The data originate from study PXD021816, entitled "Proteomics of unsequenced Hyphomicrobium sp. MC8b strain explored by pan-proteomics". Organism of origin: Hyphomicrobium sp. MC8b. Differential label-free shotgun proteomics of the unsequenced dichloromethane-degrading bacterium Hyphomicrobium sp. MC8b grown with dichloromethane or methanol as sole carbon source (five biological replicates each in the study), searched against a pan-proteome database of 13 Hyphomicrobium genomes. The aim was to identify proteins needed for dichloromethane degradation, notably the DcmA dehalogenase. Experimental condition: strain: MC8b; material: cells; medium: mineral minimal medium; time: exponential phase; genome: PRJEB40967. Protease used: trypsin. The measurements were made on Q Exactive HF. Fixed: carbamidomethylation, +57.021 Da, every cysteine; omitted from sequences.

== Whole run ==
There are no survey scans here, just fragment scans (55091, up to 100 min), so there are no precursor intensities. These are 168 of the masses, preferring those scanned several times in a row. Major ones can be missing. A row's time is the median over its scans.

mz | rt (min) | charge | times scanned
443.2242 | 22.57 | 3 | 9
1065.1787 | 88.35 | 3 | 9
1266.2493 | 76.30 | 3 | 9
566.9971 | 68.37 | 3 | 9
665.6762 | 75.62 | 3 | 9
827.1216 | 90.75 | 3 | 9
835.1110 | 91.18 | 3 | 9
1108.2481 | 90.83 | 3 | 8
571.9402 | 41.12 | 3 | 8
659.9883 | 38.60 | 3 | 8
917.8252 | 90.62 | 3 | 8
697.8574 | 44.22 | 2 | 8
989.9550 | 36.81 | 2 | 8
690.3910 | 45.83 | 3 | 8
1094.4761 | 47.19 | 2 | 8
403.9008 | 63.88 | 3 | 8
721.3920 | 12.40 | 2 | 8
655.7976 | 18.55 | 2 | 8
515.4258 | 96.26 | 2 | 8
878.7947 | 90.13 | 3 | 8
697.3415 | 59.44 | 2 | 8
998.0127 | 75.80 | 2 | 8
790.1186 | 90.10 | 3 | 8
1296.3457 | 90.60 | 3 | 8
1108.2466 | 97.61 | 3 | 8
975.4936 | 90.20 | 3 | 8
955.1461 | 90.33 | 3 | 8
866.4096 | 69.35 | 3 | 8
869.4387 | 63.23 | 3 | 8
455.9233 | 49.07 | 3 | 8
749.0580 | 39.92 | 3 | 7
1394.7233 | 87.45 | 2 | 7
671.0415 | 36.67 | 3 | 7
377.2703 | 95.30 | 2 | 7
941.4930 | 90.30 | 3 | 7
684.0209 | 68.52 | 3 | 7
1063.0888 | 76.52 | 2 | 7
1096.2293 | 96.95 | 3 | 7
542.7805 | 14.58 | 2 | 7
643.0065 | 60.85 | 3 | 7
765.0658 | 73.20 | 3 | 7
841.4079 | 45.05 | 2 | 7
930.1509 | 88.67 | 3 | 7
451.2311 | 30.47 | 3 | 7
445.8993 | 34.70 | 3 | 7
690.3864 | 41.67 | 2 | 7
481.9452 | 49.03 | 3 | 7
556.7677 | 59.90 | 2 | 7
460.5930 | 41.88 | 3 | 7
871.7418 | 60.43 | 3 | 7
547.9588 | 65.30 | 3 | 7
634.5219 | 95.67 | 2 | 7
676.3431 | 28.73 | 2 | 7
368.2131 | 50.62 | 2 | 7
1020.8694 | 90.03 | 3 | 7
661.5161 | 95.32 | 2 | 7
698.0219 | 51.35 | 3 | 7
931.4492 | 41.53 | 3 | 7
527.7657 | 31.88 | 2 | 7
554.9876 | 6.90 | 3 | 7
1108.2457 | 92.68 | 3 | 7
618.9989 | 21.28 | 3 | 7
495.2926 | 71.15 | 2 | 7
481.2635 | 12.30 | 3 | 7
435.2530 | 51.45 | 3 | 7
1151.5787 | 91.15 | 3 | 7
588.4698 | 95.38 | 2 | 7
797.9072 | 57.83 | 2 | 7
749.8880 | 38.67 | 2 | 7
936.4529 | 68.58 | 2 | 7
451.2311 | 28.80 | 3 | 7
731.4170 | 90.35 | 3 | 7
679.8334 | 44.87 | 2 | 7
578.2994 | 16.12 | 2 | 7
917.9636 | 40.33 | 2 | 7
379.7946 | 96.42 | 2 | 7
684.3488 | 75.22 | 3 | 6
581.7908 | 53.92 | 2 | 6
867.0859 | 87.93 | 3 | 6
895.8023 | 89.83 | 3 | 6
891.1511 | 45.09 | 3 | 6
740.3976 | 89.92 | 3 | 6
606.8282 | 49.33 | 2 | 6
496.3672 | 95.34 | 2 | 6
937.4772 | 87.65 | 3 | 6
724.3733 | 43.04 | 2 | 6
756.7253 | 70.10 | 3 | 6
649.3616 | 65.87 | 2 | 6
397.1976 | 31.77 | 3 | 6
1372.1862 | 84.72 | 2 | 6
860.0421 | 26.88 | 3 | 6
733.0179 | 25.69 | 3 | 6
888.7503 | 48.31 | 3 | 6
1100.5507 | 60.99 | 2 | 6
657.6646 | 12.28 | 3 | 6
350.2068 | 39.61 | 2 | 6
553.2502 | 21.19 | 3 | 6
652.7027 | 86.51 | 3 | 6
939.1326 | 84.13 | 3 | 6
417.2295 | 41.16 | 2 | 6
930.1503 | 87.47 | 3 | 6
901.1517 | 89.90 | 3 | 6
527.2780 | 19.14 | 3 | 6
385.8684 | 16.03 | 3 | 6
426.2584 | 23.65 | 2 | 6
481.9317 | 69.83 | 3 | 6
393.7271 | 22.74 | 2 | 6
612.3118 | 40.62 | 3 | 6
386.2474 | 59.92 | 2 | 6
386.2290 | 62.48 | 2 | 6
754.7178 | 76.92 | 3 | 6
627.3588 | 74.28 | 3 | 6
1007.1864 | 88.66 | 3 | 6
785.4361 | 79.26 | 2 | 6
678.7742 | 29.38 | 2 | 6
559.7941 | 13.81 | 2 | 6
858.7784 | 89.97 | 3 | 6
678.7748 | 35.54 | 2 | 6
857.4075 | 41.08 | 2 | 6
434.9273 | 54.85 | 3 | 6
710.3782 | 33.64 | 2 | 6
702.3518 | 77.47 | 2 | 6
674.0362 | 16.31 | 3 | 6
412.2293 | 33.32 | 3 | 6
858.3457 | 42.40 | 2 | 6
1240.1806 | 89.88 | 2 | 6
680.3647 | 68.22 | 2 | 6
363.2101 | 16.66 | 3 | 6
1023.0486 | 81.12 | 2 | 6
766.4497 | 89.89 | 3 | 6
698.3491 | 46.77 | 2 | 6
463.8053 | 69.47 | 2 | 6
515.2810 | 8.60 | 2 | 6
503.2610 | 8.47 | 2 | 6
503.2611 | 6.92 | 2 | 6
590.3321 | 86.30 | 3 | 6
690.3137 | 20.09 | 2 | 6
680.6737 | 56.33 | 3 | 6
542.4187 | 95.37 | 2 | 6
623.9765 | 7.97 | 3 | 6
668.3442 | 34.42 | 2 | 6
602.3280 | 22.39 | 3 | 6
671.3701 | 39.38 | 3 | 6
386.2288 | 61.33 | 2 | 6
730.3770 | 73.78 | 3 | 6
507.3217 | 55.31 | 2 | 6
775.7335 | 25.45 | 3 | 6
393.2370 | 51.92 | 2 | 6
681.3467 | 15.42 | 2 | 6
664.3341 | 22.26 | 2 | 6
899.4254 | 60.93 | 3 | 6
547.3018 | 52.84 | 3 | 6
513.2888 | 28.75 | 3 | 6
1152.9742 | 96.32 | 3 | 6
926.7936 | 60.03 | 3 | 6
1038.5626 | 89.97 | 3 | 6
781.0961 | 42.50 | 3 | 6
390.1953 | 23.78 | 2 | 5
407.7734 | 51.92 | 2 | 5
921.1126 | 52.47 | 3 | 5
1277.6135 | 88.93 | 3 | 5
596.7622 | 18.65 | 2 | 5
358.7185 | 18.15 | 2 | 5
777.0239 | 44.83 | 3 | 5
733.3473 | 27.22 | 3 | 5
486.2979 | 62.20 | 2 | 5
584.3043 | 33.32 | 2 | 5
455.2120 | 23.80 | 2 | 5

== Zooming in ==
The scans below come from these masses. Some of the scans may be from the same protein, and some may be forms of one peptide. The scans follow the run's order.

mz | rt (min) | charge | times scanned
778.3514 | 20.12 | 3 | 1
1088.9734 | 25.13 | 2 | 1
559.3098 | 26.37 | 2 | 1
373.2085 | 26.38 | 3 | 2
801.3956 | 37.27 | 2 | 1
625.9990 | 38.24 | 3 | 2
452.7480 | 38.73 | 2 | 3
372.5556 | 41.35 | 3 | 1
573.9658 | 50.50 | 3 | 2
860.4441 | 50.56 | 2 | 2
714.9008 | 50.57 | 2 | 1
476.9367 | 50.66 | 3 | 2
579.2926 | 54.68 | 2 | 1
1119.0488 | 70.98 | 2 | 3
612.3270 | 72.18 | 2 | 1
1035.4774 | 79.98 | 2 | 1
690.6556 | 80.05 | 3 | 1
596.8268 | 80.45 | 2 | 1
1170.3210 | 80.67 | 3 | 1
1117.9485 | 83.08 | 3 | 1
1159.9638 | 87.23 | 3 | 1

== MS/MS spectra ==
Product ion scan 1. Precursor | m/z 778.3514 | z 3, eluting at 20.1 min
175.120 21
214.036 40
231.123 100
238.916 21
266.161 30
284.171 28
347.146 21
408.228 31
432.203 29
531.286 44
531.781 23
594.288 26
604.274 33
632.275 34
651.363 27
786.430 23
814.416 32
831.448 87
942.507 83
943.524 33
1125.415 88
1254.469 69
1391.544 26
Leading candidate: RIAYFYKHESCGQCTPCR
Confidence: strong, 90%
Protein: NADH-quinone oxidoreductase subunit F (SAMN04488557_2062, A0A1I7NG43, Hyphomicrobium facile)
Peak labels:
1125.415 y9
942.507 b7
1254.469 y10
531.286 b8-H2O²⁺
814.416 b6
266.161 int KH
432.203 y3
651.363 b5
1391.544 y11
531.781 b8-NH3²⁺
786.430 a6
175.120 y1
347.146 y5²⁺

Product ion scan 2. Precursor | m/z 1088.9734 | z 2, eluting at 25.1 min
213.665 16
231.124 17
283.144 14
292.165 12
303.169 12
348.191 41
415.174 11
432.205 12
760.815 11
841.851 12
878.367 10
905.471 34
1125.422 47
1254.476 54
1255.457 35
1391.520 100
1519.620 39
Against scan 1, the neutral mass is about 156.10 Da lighter. Shared peaks include scan 1's y3, y9, y10 and y11.
Leading candidate: IAYFYKHESCGQCTPCR
Confidence: very strong, 99%
Protein: NADH-quinone oxidoreductase subunit F (SAMN04488557_2062, A0A1I7NG43, Hyphomicrobium facile)
Peak labels:
1391.520 y11
1254.476 y10
1125.422 y9
348.191 b3
1519.620 y12
905.471 b7-H2O
432.205 y3
292.165 int YK
841.851 y13²⁺
415.174 y3-NH3
878.367 y7

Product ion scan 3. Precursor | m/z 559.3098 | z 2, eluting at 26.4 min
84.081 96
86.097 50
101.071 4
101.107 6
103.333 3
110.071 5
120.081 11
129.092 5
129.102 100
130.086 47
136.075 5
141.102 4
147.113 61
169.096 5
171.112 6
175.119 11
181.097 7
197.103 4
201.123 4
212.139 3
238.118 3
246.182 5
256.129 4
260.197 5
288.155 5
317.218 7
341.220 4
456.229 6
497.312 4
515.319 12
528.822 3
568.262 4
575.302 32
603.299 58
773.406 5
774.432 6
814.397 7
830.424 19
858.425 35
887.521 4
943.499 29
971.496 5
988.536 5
Leading candidate: GRGGAGFPTGLK
Confidence: weak, 60%
Not ruled out: GRGGAGFPTGIK - very weak, 30%
The I/L forms fit the peaks equally well.
Protein: NADH-quinone oxidoreductase subunit F (SAMN04488557_2062, A0A1I7NG43, Hyphomicrobium facile)
Peak labels (top candidate):
129.102 y1-H2O
84.081 imm(K-NH3)
147.113 y1
603.299 b7
86.097 imm(L/I)
130.086 y1-NH3
858.425 b10
575.302 a7
830.424 a10
515.319 y5
120.081 imm(F)
317.218 y3
456.229 b6
171.112 int GL
101.107 imm(K)
971.496 b11
260.197 y2
256.129 int PTG
197.103 b2-NH3
497.312 y5-H2O
238.118 int PTG-H2O

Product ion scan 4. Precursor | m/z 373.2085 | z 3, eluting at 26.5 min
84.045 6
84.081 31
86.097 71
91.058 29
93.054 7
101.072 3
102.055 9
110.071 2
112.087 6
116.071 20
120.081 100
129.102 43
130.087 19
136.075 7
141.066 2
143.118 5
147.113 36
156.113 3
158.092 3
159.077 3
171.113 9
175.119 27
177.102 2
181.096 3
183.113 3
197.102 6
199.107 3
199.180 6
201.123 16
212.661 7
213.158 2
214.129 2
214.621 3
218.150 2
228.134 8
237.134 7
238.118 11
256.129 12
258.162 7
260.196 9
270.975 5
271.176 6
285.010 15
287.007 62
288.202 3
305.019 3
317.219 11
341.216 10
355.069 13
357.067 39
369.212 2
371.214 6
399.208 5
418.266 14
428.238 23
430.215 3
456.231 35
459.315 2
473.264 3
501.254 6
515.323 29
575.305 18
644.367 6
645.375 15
Leading candidate: GRGGAGFPTGLK
Confidence: moderate, 65%
Not ruled out: GRGGAGFPTGIK - very weak, 30%
The I/L forms fit the peaks equally well.
Protein: NADH-quinone oxidoreductase subunit F (SAMN04488557_2062, A0A1I7NG43, Hyphomicrobium facile)
Peak labels (top candidate):
120.081 imm(F)
86.097 imm(L/I)
129.102 y1-H2O
147.113 y1
456.231 b6
84.081 imm(K-NH3)
515.323 y5
428.238 a6
130.087 y1-NH3
201.123 y4-NH3²⁺
418.266 y4
256.129 int PTG
317.219 y3
238.118 int PTG-H2O
171.113 int GL
260.196 y2
258.162 y5²⁺
371.214 a5
197.102 b2-NH3
112.087 imm(R-NH3)
399.208 b5
143.118 int GL-CO
159.077 int TG
181.096 int PT-H2O
199.107 int PT
214.129 b2
369.212 int PTGL
141.066 int TG-H2O

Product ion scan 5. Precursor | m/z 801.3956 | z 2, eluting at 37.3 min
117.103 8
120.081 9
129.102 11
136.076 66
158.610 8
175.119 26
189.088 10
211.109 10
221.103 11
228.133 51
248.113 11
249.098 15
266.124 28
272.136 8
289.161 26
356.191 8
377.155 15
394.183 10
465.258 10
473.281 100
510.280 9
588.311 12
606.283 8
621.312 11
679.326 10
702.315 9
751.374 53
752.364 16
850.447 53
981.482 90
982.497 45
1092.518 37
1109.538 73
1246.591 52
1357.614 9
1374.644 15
Leading candidate: VQQHQMVYDALGGR
Confidence: very strong, 99%
Protein: BolA family protein (HYPDE_33573, N0B816, Hyphomicrobium denitrificans)
Peak labels:
473.281 y5
981.482 y9
1109.538 y10
136.076 imm(Y)
850.447 y8
751.374 y7
1246.591 y11
228.133 b2
1092.518 y10-NH3
266.124 int QH
175.119 y1
289.161 y3
1374.644 y12
588.311 y6
621.312 b5
394.183 int QQH
679.326 y12-NH3²⁺
211.109 b2-NH3
1357.614 y12-NH3
272.136 y3-NH3
356.191 b3

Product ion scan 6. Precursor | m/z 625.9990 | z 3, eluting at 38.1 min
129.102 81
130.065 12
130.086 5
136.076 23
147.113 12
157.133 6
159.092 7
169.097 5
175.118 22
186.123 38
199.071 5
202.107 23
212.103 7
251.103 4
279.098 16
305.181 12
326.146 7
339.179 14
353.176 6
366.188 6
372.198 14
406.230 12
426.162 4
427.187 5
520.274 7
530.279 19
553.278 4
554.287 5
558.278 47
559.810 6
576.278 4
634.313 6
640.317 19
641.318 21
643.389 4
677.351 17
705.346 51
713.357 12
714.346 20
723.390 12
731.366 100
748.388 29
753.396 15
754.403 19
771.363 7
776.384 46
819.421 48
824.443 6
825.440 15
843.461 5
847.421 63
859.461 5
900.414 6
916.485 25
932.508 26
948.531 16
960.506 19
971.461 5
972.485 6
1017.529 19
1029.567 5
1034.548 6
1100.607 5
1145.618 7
Leading candidate: RGSAWFAALGKPNNTGTK
Confidence: very strong, 99%
Protein: NADH-quinone oxidoreductase subunit F (SAMN04488557_2062, A0A1I7NG43, Hyphomicrobium facile)
Peak labels:
731.366 y7
129.102 y1-H2O
847.421 b8
705.346 b6
819.421 a8
558.278 b5
776.384 b7
186.123 int GK
748.388 a7
932.508 a9
916.485 y9
714.346 y7-NH3
1017.529 b10
530.279 a5
960.506 b9
677.351 a6
372.198 b4
713.357 y7-H2O
305.181 y3
147.113 y1
406.230 y4
159.092 imm(W)
326.146 int PNN
520.274 y5
1145.618 b11
212.103 int PN
634.313 y6
353.176 b6²⁺
366.188 y7²⁺
1100.607 y11
130.086 y1-NH3
1029.567 y10
859.461 y8

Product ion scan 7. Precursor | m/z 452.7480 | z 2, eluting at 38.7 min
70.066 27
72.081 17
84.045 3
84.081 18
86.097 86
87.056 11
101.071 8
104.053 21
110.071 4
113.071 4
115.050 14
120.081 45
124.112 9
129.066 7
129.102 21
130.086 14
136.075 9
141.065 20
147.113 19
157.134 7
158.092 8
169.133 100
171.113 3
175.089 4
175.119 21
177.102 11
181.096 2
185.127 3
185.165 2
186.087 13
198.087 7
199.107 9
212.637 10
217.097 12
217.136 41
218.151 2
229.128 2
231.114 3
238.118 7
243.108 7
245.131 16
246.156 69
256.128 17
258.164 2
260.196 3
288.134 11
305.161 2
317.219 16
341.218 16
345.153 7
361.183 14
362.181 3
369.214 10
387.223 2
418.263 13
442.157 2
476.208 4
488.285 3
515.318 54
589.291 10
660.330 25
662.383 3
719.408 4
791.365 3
Leading candidate: GGAGFPTGLK
Confidence: moderate, 65%
Not ruled out: GGAGFPTGIK - very weak, 30%
The I/L forms fit the peaks equally well.
Protein: NADH-quinone oxidoreductase subunit F (SAMN04488557_2062, A0A1I7NG43, Hyphomicrobium facile)
Peak labels (top candidate):
86.097 imm(L/I)
515.318 y5
120.081 imm(F)
70.066 imm(P)
129.102 y1-H2O
147.113 y1
84.081 imm(K-NH3)
256.128 int PTG
317.219 y3
115.050 b2
130.086 y1-NH3
418.263 y4
186.087 b3
87.056 a2
369.214 int PTGL
158.092 a3
243.108 b4
238.118 int PTG-H2O
719.408 y7
662.383 y6
260.196 y2
258.164 y5²⁺

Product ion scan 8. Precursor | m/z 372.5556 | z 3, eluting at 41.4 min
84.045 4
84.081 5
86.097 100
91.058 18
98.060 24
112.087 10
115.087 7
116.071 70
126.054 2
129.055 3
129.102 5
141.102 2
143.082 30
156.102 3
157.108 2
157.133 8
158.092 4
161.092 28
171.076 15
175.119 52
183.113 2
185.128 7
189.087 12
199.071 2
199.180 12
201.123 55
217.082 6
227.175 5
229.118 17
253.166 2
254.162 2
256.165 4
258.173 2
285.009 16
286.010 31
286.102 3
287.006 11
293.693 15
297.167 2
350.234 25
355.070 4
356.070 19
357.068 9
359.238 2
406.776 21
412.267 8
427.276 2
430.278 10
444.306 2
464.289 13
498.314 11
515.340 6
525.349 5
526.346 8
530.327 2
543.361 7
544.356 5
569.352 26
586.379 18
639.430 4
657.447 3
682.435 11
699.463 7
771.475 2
Leading candidate: no peptide assigned

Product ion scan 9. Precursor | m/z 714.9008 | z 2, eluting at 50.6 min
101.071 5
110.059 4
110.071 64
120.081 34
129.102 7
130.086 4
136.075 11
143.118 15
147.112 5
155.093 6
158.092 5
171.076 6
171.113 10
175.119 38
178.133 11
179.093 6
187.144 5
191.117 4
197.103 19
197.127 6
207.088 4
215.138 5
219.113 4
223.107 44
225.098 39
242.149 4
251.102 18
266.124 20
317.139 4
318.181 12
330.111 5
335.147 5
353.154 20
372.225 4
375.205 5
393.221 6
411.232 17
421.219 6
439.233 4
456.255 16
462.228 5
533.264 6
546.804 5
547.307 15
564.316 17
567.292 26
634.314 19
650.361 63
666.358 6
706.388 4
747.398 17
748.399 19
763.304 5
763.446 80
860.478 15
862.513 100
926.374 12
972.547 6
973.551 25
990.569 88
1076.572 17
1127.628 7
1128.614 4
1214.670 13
Leading candidate: LTSHQVIGGFLTR
Confidence: very strong, 99%
Protein: Uncharacterized protein (SAMN04488557_0057, A0A1I7MTJ4, Hyphomicrobium facile)
Peak labels:
862.513 y8
990.569 y9
763.446 y7
110.071 imm(H)
650.361 y6
225.098 int SH
175.119 y1
120.081 imm(F)
567.292 b5
973.551 y9-NH3
353.154 int SHQ
266.124 int HQ
197.103 int SH-CO
411.232 a4
564.316 y10²⁺
143.118 int IG-CO
1214.670 y11
318.181 int GFL
171.113 int IG
1127.628 y10
972.547 y9-H2O
666.358 b6
197.127 b2-H2O
421.219 b4-H2O
101.071 imm(Q)
215.138 b2
335.147 int SHQ-H2O
158.092 y1-NH3
187.144 a2
372.225 y3-NH3
207.088 int SH-H2O
439.233 b4
706.388 precursor-NH3²⁺
Another precursor seems to contribute: SYTSQLLTAGTER (2+, m/z 713.86): b2 251.102, y4 462.228, y5 533.264, y6 634.314, y7 747.398, y8 860.478

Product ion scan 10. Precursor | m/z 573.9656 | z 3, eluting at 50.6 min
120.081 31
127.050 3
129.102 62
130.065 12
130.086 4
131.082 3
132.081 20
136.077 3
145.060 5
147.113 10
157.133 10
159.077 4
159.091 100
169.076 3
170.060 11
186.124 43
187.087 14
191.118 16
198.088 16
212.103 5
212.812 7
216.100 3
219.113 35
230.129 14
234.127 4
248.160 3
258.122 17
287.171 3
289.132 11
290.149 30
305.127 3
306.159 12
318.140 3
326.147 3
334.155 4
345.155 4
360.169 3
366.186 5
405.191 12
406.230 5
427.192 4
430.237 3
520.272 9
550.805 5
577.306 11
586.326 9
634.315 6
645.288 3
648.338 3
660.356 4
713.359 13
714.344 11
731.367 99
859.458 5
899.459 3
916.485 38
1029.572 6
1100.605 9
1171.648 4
Compared with scan 6, this peptide measures about 156.10 Da lighter. Shared peaks include that scan's y5, y6, y7, y7²⁺, y8, y9, y10 and y11. Moved by the same mass: that scan's b4 to 216.100 (b3 here).
Leading candidate: GSAWFAALGKPNNTGTK
Confidence: very strong, 99%
Protein: NADH-quinone oxidoreductase subunit F (SAMN04488557_2062, A0A1I7NG43, Hyphomicrobium facile)
Peak labels:
159.091 imm(W)
731.367 y7
129.102 y1-H2O
186.124 int GK
916.485 y9
219.113 int FA
120.081 imm(F)
290.149 int FAA
258.122 int AW
198.088 b3-H2O
191.118 int FA-CO
230.129 int AW-CO
713.359 y7-H2O
405.191 int AWF
306.159 int WF-CO
714.344 y7-NH3
147.113 y1
520.272 y5
586.326 y12²⁺
1100.605 y11
1029.572 y10
634.315 y6
859.458 y8
550.805 y11²⁺
406.230 y4
366.186 y7²⁺
145.060 b2
212.103 int PN
159.077 int SA
1171.648 y12
130.086 y1-NH3
334.155 int WF
345.155 int SAW
427.192 int PNNT
248.160 y2
127.050 b2-H2O
326.147 int PNN
131.082 int SA-CO
899.459 y9-NH3
216.100 b3
430.237 y8²⁺
287.171 y3-H2O

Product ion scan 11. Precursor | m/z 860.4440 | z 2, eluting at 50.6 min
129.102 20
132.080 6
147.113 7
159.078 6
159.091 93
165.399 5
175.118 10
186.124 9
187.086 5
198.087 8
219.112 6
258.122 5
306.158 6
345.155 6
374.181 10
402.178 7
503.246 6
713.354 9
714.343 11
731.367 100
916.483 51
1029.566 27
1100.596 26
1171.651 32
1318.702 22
The same neutral mass as scan 10, in a different charge state and at about the same time. Recurring here: that scan's y1, y7, y9, y10, y11 and y12.
Leading candidate: GSAWFAALGKPNNTGTK
Confidence: strong, 90%
Protein: NADH-quinone oxidoreductase subunit F (SAMN04488557_2062, A0A1I7NG43, Hyphomicrobium facile)
Peak labels:
731.367 y7
159.091 imm(W)
916.483 y9
1171.651 y12
1029.566 y10
1100.596 y11
1318.702 y13
129.102 y1-H2O
714.343 y7-NH3
374.181 a4
186.124 int GK
713.354 y7-H2O
198.087 b3-H2O
147.113 y1
402.178 b4
219.112 int FA
159.078 int SA
345.155 int SAW
503.246 y5-NH3
258.122 int AW

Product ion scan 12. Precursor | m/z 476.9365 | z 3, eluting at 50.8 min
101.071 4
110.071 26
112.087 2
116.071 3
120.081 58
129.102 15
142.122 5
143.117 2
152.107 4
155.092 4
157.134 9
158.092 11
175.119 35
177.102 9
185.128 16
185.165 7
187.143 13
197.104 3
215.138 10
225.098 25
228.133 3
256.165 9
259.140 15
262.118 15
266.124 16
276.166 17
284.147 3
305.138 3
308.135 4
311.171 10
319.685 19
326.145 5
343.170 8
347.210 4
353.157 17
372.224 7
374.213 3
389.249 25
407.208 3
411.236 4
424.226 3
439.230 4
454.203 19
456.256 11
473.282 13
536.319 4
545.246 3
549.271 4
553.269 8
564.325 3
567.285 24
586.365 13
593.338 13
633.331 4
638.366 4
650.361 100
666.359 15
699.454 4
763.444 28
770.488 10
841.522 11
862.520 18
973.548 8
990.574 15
Same neutral mass as scan 9, in a different charge state and at about the same time. Recurring here: that scan's b5, b6, y1, y6, y7, y8, y9 and y10²⁺.
Leading candidate: LTSHQVIGGFLTR
Confidence: very strong, 99%
Protein: Uncharacterized protein (SAMN04488557_0057, A0A1I7MTJ4, Hyphomicrobium facile)
Peak labels:
650.361 y6
120.081 imm(F)
175.119 y1
763.444 y7
110.071 imm(H)
389.249 y3
225.098 int SH
567.285 b5
454.203 int TSHQ
862.520 y8
276.166 y2
353.157 int SHQ
266.124 int HQ
262.118 int GGF
259.140 y2-NH3
990.574 y9
666.359 b6
187.143 a2
593.338 y5
158.092 y1-NH3
215.138 b2
973.548 y9-NH3
372.224 y3-NH3
326.145 int TSH
536.319 y4
411.236 a4
638.366 a6
633.331 y6-NH3
308.135 int TSH-H2O
439.230 b4
101.071 imm(Q)
549.271 b5-H2O
197.104 int SH-CO
228.133 int QV
284.147 b5²⁺
564.325 y10²⁺
112.087 imm(R-NH3)

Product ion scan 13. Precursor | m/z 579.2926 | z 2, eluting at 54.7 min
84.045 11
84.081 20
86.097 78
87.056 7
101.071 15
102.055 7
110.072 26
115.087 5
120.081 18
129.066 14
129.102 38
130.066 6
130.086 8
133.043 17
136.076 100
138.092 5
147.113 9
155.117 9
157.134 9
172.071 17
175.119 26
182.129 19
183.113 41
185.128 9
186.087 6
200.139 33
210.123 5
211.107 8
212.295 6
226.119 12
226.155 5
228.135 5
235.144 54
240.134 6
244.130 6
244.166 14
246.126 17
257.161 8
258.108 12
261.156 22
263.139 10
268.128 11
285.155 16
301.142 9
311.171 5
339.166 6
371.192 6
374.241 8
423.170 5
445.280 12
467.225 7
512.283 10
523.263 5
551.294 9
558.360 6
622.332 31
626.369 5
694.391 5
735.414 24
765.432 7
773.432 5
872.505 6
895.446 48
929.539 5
Leading candidate: YVCLANYVR
Confidence: very strong, 99%
Protein: Cellulose biosynthesis protein BcsQ (SAMN04488557_0875, A0A1I7MZP0, Hyphomicrobium facile)
Peak labels:
136.076 imm(Y)
86.097 imm(L/I)
235.144 a2
895.446 y7
622.332 y5
175.119 y1
735.414 y6
133.043 imm(C(cam))
263.139 b2
551.294 y4
257.161 y2-NH3
87.056 imm(N)
423.170 b3

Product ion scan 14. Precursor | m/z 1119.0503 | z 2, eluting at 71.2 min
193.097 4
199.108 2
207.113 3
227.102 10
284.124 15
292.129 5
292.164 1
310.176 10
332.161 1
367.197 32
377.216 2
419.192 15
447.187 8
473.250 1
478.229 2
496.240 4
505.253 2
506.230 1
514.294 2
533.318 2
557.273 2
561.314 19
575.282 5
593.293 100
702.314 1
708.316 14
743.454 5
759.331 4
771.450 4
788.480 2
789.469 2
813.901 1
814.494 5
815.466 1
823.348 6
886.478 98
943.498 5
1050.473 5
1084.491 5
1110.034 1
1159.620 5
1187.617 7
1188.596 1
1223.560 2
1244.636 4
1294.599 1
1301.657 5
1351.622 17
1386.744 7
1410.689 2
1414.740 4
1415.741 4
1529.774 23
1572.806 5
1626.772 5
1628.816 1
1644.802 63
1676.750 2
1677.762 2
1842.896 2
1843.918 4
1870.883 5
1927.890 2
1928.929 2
Leading candidate: no confident match

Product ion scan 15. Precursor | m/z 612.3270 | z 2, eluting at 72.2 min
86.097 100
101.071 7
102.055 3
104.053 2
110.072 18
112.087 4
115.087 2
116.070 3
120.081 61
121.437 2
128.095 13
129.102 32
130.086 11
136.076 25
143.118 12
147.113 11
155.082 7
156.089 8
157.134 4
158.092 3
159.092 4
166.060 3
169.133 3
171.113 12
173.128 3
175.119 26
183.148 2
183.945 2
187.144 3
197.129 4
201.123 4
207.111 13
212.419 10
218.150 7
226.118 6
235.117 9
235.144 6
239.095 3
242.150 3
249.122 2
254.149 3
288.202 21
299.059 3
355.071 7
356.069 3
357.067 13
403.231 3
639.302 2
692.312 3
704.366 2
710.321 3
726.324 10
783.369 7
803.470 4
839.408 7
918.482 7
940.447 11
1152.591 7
Leading candidate: LGLTICYDLR
Confidence: strong, 90%
Protein: Predicted amidohydrolase (SAMN04488557_3168, A0A1I7NS78, Hyphomicrobium facile)
Peak labels:
86.097 imm(L/I)
175.119 y1
136.076 imm(Y)
288.202 y2
171.113 b2
143.118 a2
940.447 y7
726.324 y5
839.408 y6
112.087 imm(R-NH3)
158.092 y1-NH3
403.231 y3

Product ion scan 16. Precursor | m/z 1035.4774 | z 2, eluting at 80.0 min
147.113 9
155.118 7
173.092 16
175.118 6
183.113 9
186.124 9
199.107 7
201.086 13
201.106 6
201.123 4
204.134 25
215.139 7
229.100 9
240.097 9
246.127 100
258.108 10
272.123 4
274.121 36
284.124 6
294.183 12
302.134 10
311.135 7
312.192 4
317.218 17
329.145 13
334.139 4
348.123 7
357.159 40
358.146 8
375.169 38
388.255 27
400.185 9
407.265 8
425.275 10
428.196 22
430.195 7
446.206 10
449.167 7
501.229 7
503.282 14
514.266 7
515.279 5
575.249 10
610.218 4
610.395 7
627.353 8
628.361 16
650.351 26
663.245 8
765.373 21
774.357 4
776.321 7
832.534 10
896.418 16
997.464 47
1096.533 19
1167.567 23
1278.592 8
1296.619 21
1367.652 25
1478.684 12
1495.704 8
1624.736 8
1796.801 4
Leading candidate: CITAEQAEAVTMDFDALGK
Confidence: very strong, 99%
Protein: NADH-quinone oxidoreductase subunit F (SAMN04488557_2062, A0A1I7NG43, Hyphomicrobium facile)
Peak labels:
246.127 a2
997.464 y9
357.159 b3-H2O
375.169 b3
274.121 b2
388.255 y4
650.351 y6
204.134 y2
1367.652 y13
1167.567 y11
428.196 b4-H2O
765.373 y7
1296.619 y12
1096.533 y10
317.218 y3
173.092 int TA
896.418 y8
503.282 y5
329.145 int AEQ
201.086 int AE
1478.684 y14-NH3
258.108 int EQ
575.249 b5
302.134 int TAE
446.206 b4
240.097 int EQ-H2O
400.185 int AEQA
147.113 y1
186.124 y2-H2O
183.113 int VT-H2O
1495.704 y14
1278.592 y12-H2O
449.167 int DFDA
348.123 int TMD
311.135 int AEQ-H2O
430.195 int TAEQ
215.139 int IT
284.124 int TAE-H2O
201.123 int VT
334.139 int FDA
272.123 int AEA

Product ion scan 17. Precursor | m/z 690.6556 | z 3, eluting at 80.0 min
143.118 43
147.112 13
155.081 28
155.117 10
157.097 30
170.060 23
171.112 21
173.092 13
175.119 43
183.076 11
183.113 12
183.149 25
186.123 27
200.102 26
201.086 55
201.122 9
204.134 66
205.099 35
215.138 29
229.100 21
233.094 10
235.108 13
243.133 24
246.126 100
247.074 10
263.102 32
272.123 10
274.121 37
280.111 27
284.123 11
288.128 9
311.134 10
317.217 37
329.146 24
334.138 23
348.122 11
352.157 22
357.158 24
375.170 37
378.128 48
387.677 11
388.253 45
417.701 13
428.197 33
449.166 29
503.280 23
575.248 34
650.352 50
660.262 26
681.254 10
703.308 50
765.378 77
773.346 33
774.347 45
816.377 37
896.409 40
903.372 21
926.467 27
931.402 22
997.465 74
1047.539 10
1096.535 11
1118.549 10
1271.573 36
Same neutral mass as scan 16, at another charge and at about the same time. Recurring here: scan 16's y3, y4, y5, y6, y7, y8, y9 and y10.
Leading candidate: CITAEQAEAVTMDFDALGK
Confidence: very strong, 99%
Protein: NADH-quinone oxidoreductase subunit F (SAMN04488557_2062, A0A1I7NG43, Hyphomicrobium facile)
Peak labels:
246.126 a2
765.378 y7
997.465 y9
204.134 y2
201.086 int AE
650.352 y6
703.308 b6
378.128 int DFD
388.253 y4
774.347 b7
143.118 int AV-CO
896.409 y8
274.121 b2
375.170 b3
317.217 y3
205.099 int TM-CO
575.248 b5
428.197 b4-H2O
263.102 int DF
215.138 int IT
449.166 int DFDA
155.081 int TA-H2O
186.123 y2-H2O
200.102 int QA
357.158 b3-H2O
329.146 int AEQ
503.280 y5
334.138 int FDA
171.112 int AV
903.372 b8
173.092 int TA
147.112 y1
235.108 int DF-CO
183.113 int VT-H2O
183.076 int AE-H2O
1096.535 y10
348.122 int TMD
272.123 int AEA
311.134 int AEQ-H2O
233.094 int TM
247.074 int MD
201.122 int VT

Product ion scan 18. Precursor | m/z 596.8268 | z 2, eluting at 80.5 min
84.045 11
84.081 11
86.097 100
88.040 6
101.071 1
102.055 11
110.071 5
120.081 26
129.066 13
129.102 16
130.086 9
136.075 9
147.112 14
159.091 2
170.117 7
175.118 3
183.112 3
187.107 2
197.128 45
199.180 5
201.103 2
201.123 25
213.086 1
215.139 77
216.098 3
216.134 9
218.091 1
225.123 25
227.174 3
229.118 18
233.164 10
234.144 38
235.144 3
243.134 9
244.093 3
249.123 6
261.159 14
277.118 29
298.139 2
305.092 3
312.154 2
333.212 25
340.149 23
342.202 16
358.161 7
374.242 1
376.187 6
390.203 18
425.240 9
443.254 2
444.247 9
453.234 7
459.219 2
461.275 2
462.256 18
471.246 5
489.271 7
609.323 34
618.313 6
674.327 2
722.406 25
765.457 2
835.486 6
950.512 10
Leading candidate: EIDLLFDVTK
Confidence: very strong, 99%
Protein: NADH-quinone oxidoreductase subunit F (SAMN04488557_2062, A0A1I7NG43, Hyphomicrobium facile)
Peak labels:
86.097 imm(L/I)
215.139 a2
609.323 y5
120.081 imm(F)
722.406 y6
225.123 b2-H2O
201.123 int VT
340.149 b3-H2O
229.118 int ID
462.256 y4
342.202 int IDL
129.102 y1-H2O
261.159 int LF
147.112 y1
84.081 imm(K-NH3)
84.045 imm(E-H2O)
102.055 a1
233.164 int LF-CO
950.512 y8
243.134 b2
444.247 y4-H2O
130.086 y1-NH3
489.271 int DLLF
358.161 b3
453.234 b4-H2O
88.040 imm(D)
376.187 int LFD
835.486 y7
471.246 b4
199.180 int LL-CO
227.174 int LL
183.112 int VT-H2O
374.242 int LLF

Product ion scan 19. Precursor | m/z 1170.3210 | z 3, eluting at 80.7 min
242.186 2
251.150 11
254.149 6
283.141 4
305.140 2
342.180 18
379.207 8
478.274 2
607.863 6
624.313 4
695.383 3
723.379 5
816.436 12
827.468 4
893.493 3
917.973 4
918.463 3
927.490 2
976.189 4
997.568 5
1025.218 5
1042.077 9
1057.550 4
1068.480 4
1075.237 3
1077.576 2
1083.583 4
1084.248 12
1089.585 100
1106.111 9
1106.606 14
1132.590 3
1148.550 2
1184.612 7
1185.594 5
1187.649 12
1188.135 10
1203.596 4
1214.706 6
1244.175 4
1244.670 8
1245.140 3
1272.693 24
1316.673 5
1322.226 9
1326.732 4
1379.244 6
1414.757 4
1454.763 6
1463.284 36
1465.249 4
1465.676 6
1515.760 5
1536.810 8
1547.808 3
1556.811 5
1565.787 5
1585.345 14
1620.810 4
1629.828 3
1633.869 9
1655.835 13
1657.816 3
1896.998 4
Leading candidate: LKPPFPANVGLYGAPTTINNVESIAVTGEILRR via the M+1 peak
Confidence: strong, 90%
Protein: a variant or close relative of NADH-quinone oxidoreductase subunit F (SAMN04488557_2062, A0A1I7NG43, Hyphomicrobium facile)
Peak labels:
1089.585 y31³⁺
1463.284 y28²⁺
1272.693 y24²⁺
342.180 int PPF
1106.606 y21²⁺+i
1585.345 y30²⁺
1187.649 y22²⁺
1322.226 y25²⁺
1633.869 y31²⁺
1106.111 y21²⁺
1042.077 y19²⁺
1536.810 y29²⁺
1244.670 y23²⁺+i
1379.244 y26²⁺
607.863 y11²⁺
1454.763 y28-NH3²⁺
1214.706 y11
997.568 y9-NH3
1414.757 y27²⁺
827.468 y7-NH3
1326.732 y12-NH3
1244.175 y23²⁺
283.141 int PAN
624.313 int PPFPAN
242.186 b2

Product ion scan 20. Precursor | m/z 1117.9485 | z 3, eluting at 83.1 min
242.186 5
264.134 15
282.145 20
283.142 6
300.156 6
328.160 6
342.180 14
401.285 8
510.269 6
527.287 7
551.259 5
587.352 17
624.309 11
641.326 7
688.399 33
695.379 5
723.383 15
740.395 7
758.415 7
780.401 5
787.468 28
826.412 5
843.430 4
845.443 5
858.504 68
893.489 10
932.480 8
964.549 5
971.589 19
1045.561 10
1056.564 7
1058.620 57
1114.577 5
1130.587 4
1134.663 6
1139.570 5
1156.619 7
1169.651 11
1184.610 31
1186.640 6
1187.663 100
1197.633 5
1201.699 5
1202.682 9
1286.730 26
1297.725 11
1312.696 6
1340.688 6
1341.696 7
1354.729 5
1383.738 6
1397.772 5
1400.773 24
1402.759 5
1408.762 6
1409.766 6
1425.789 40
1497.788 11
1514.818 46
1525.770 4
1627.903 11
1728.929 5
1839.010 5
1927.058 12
Leading candidate: LKPPFPANVGLYGAPTTINNVESIAVTGEILR
Confidence: very strong, 99%
Protein: a variant or close relative of NADH-quinone oxidoreductase subunit F (SAMN04488557_2062, A0A1I7NG43, Hyphomicrobium facile)
Peak labels:
1187.663 y11
858.504 y8
1058.620 y10
1514.818 y14
1425.789 b14
688.399 y6
787.468 y7
1286.730 y12
1400.773 y13
282.145 int PTT-H2O
971.589 y9
587.352 y5
342.180 int PPF
1927.058 y18
1627.903 y15
1169.651 y11-H2O
1497.788 y14-NH3
1297.725 b12
401.285 y3
641.326 int PTTINN
1409.766 b14-NH3+i
1134.663 b11
300.156 int PTT
328.160 int NNV
1383.738 y13-NH3
283.142 int PAN
510.269 int PPFPA
1408.762 b14-NH3
242.186 b2
1402.759 b28-H2O²⁺

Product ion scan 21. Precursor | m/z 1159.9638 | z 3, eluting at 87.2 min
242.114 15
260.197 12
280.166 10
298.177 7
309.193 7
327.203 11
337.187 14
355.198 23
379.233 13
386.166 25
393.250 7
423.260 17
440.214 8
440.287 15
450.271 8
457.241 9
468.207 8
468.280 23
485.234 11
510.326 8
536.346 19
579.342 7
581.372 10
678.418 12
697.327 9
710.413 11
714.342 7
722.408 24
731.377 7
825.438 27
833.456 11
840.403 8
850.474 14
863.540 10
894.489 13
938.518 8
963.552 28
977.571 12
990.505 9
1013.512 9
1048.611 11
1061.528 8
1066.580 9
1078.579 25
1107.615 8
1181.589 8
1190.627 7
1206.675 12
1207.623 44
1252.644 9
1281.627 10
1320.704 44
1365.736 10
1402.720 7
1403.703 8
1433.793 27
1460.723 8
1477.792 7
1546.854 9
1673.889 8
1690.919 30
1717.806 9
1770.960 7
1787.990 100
Leading candidate: unassigned

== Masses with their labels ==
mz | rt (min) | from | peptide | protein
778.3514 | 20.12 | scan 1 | RIAYFYKHESCGQCTPCR | NADH-quinone oxidoreductase subunit F (A0A1I7NG43)
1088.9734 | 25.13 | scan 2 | IAYFYKHESCGQCTPCR | NADH-quinone oxidoreductase subunit F (A0A1I7NG43)
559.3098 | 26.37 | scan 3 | GRGGAGFPTGLK (I or L uncertain) | NADH-quinone oxidoreductase subunit F (A0A1I7NG43)
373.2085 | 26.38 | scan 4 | GRGGAGFPTGLK (I or L uncertain) | NADH-quinone oxidoreductase subunit F (A0A1I7NG43)
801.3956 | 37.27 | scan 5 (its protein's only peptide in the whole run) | VQQHQMVYDALGGR | BolA family protein (N0B816) (rests on one peptide)
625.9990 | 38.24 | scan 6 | RGSAWFAALGKPNNTGTK | NADH-quinone oxidoreductase subunit F (A0A1I7NG43)
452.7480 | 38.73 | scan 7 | GGAGFPTGLK (I or L uncertain) | NADH-quinone oxidoreductase subunit F (A0A1I7NG43)
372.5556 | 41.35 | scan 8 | unlabelled | -
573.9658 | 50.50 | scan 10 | GSAWFAALGKPNNTGTK | NADH-quinone oxidoreductase subunit F (A0A1I7NG43)
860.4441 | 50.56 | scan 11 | GSAWFAALGKPNNTGTK | NADH-quinone oxidoreductase subunit F (A0A1I7NG43)
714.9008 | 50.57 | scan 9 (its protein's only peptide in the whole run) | LTSHQVIGGFLTR | Uncharacterized protein (A0A1I7MTJ4) (rests on one peptide)
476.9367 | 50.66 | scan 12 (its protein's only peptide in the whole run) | LTSHQVIGGFLTR | Uncharacterized protein (A0A1I7MTJ4) (rests on one peptide)
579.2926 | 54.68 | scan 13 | YVCLANYVR | Cellulose biosynthesis protein BcsQ (A0A1I7MZP0)
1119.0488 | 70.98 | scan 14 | unlabelled | -
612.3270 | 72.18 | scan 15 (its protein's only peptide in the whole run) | LGLTICYDLR | Predicted amidohydrolase (A0A1I7NS78) (rests on one peptide)
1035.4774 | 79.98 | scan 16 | CITAEQAEAVTMDFDALGK | NADH-quinone oxidoreductase subunit F (A0A1I7NG43)
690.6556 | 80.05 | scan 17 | CITAEQAEAVTMDFDALGK | NADH-quinone oxidoreductase subunit F (A0A1I7NG43)
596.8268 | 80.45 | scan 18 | EIDLLFDVTK | NADH-quinone oxidoreductase subunit F (A0A1I7NG43)
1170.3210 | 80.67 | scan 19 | LKPPFPANVGLYGAPTTINNVESIAVTGEILRR via the M+1 peak | a variant or close relative of NADH-quinone oxidoreductase subunit F (A0A1I7NG43)
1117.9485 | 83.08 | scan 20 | LKPPFPANVGLYGAPTTINNVESIAVTGEILR | a variant or close relative of NADH-quinone oxidoreductase subunit F (A0A1I7NG43)
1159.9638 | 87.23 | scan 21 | unlabelled | -

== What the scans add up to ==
- Scans 1, 2, 3, 4, 6, 7, 10, 11, 16, 17, 18, 19 and 20: 10 peptides of NADH-quinone oxidoreductase subunit F (SAMN04488557_2062, A0A1I7NG43, Hyphomicrobium facile) or of its close relatives.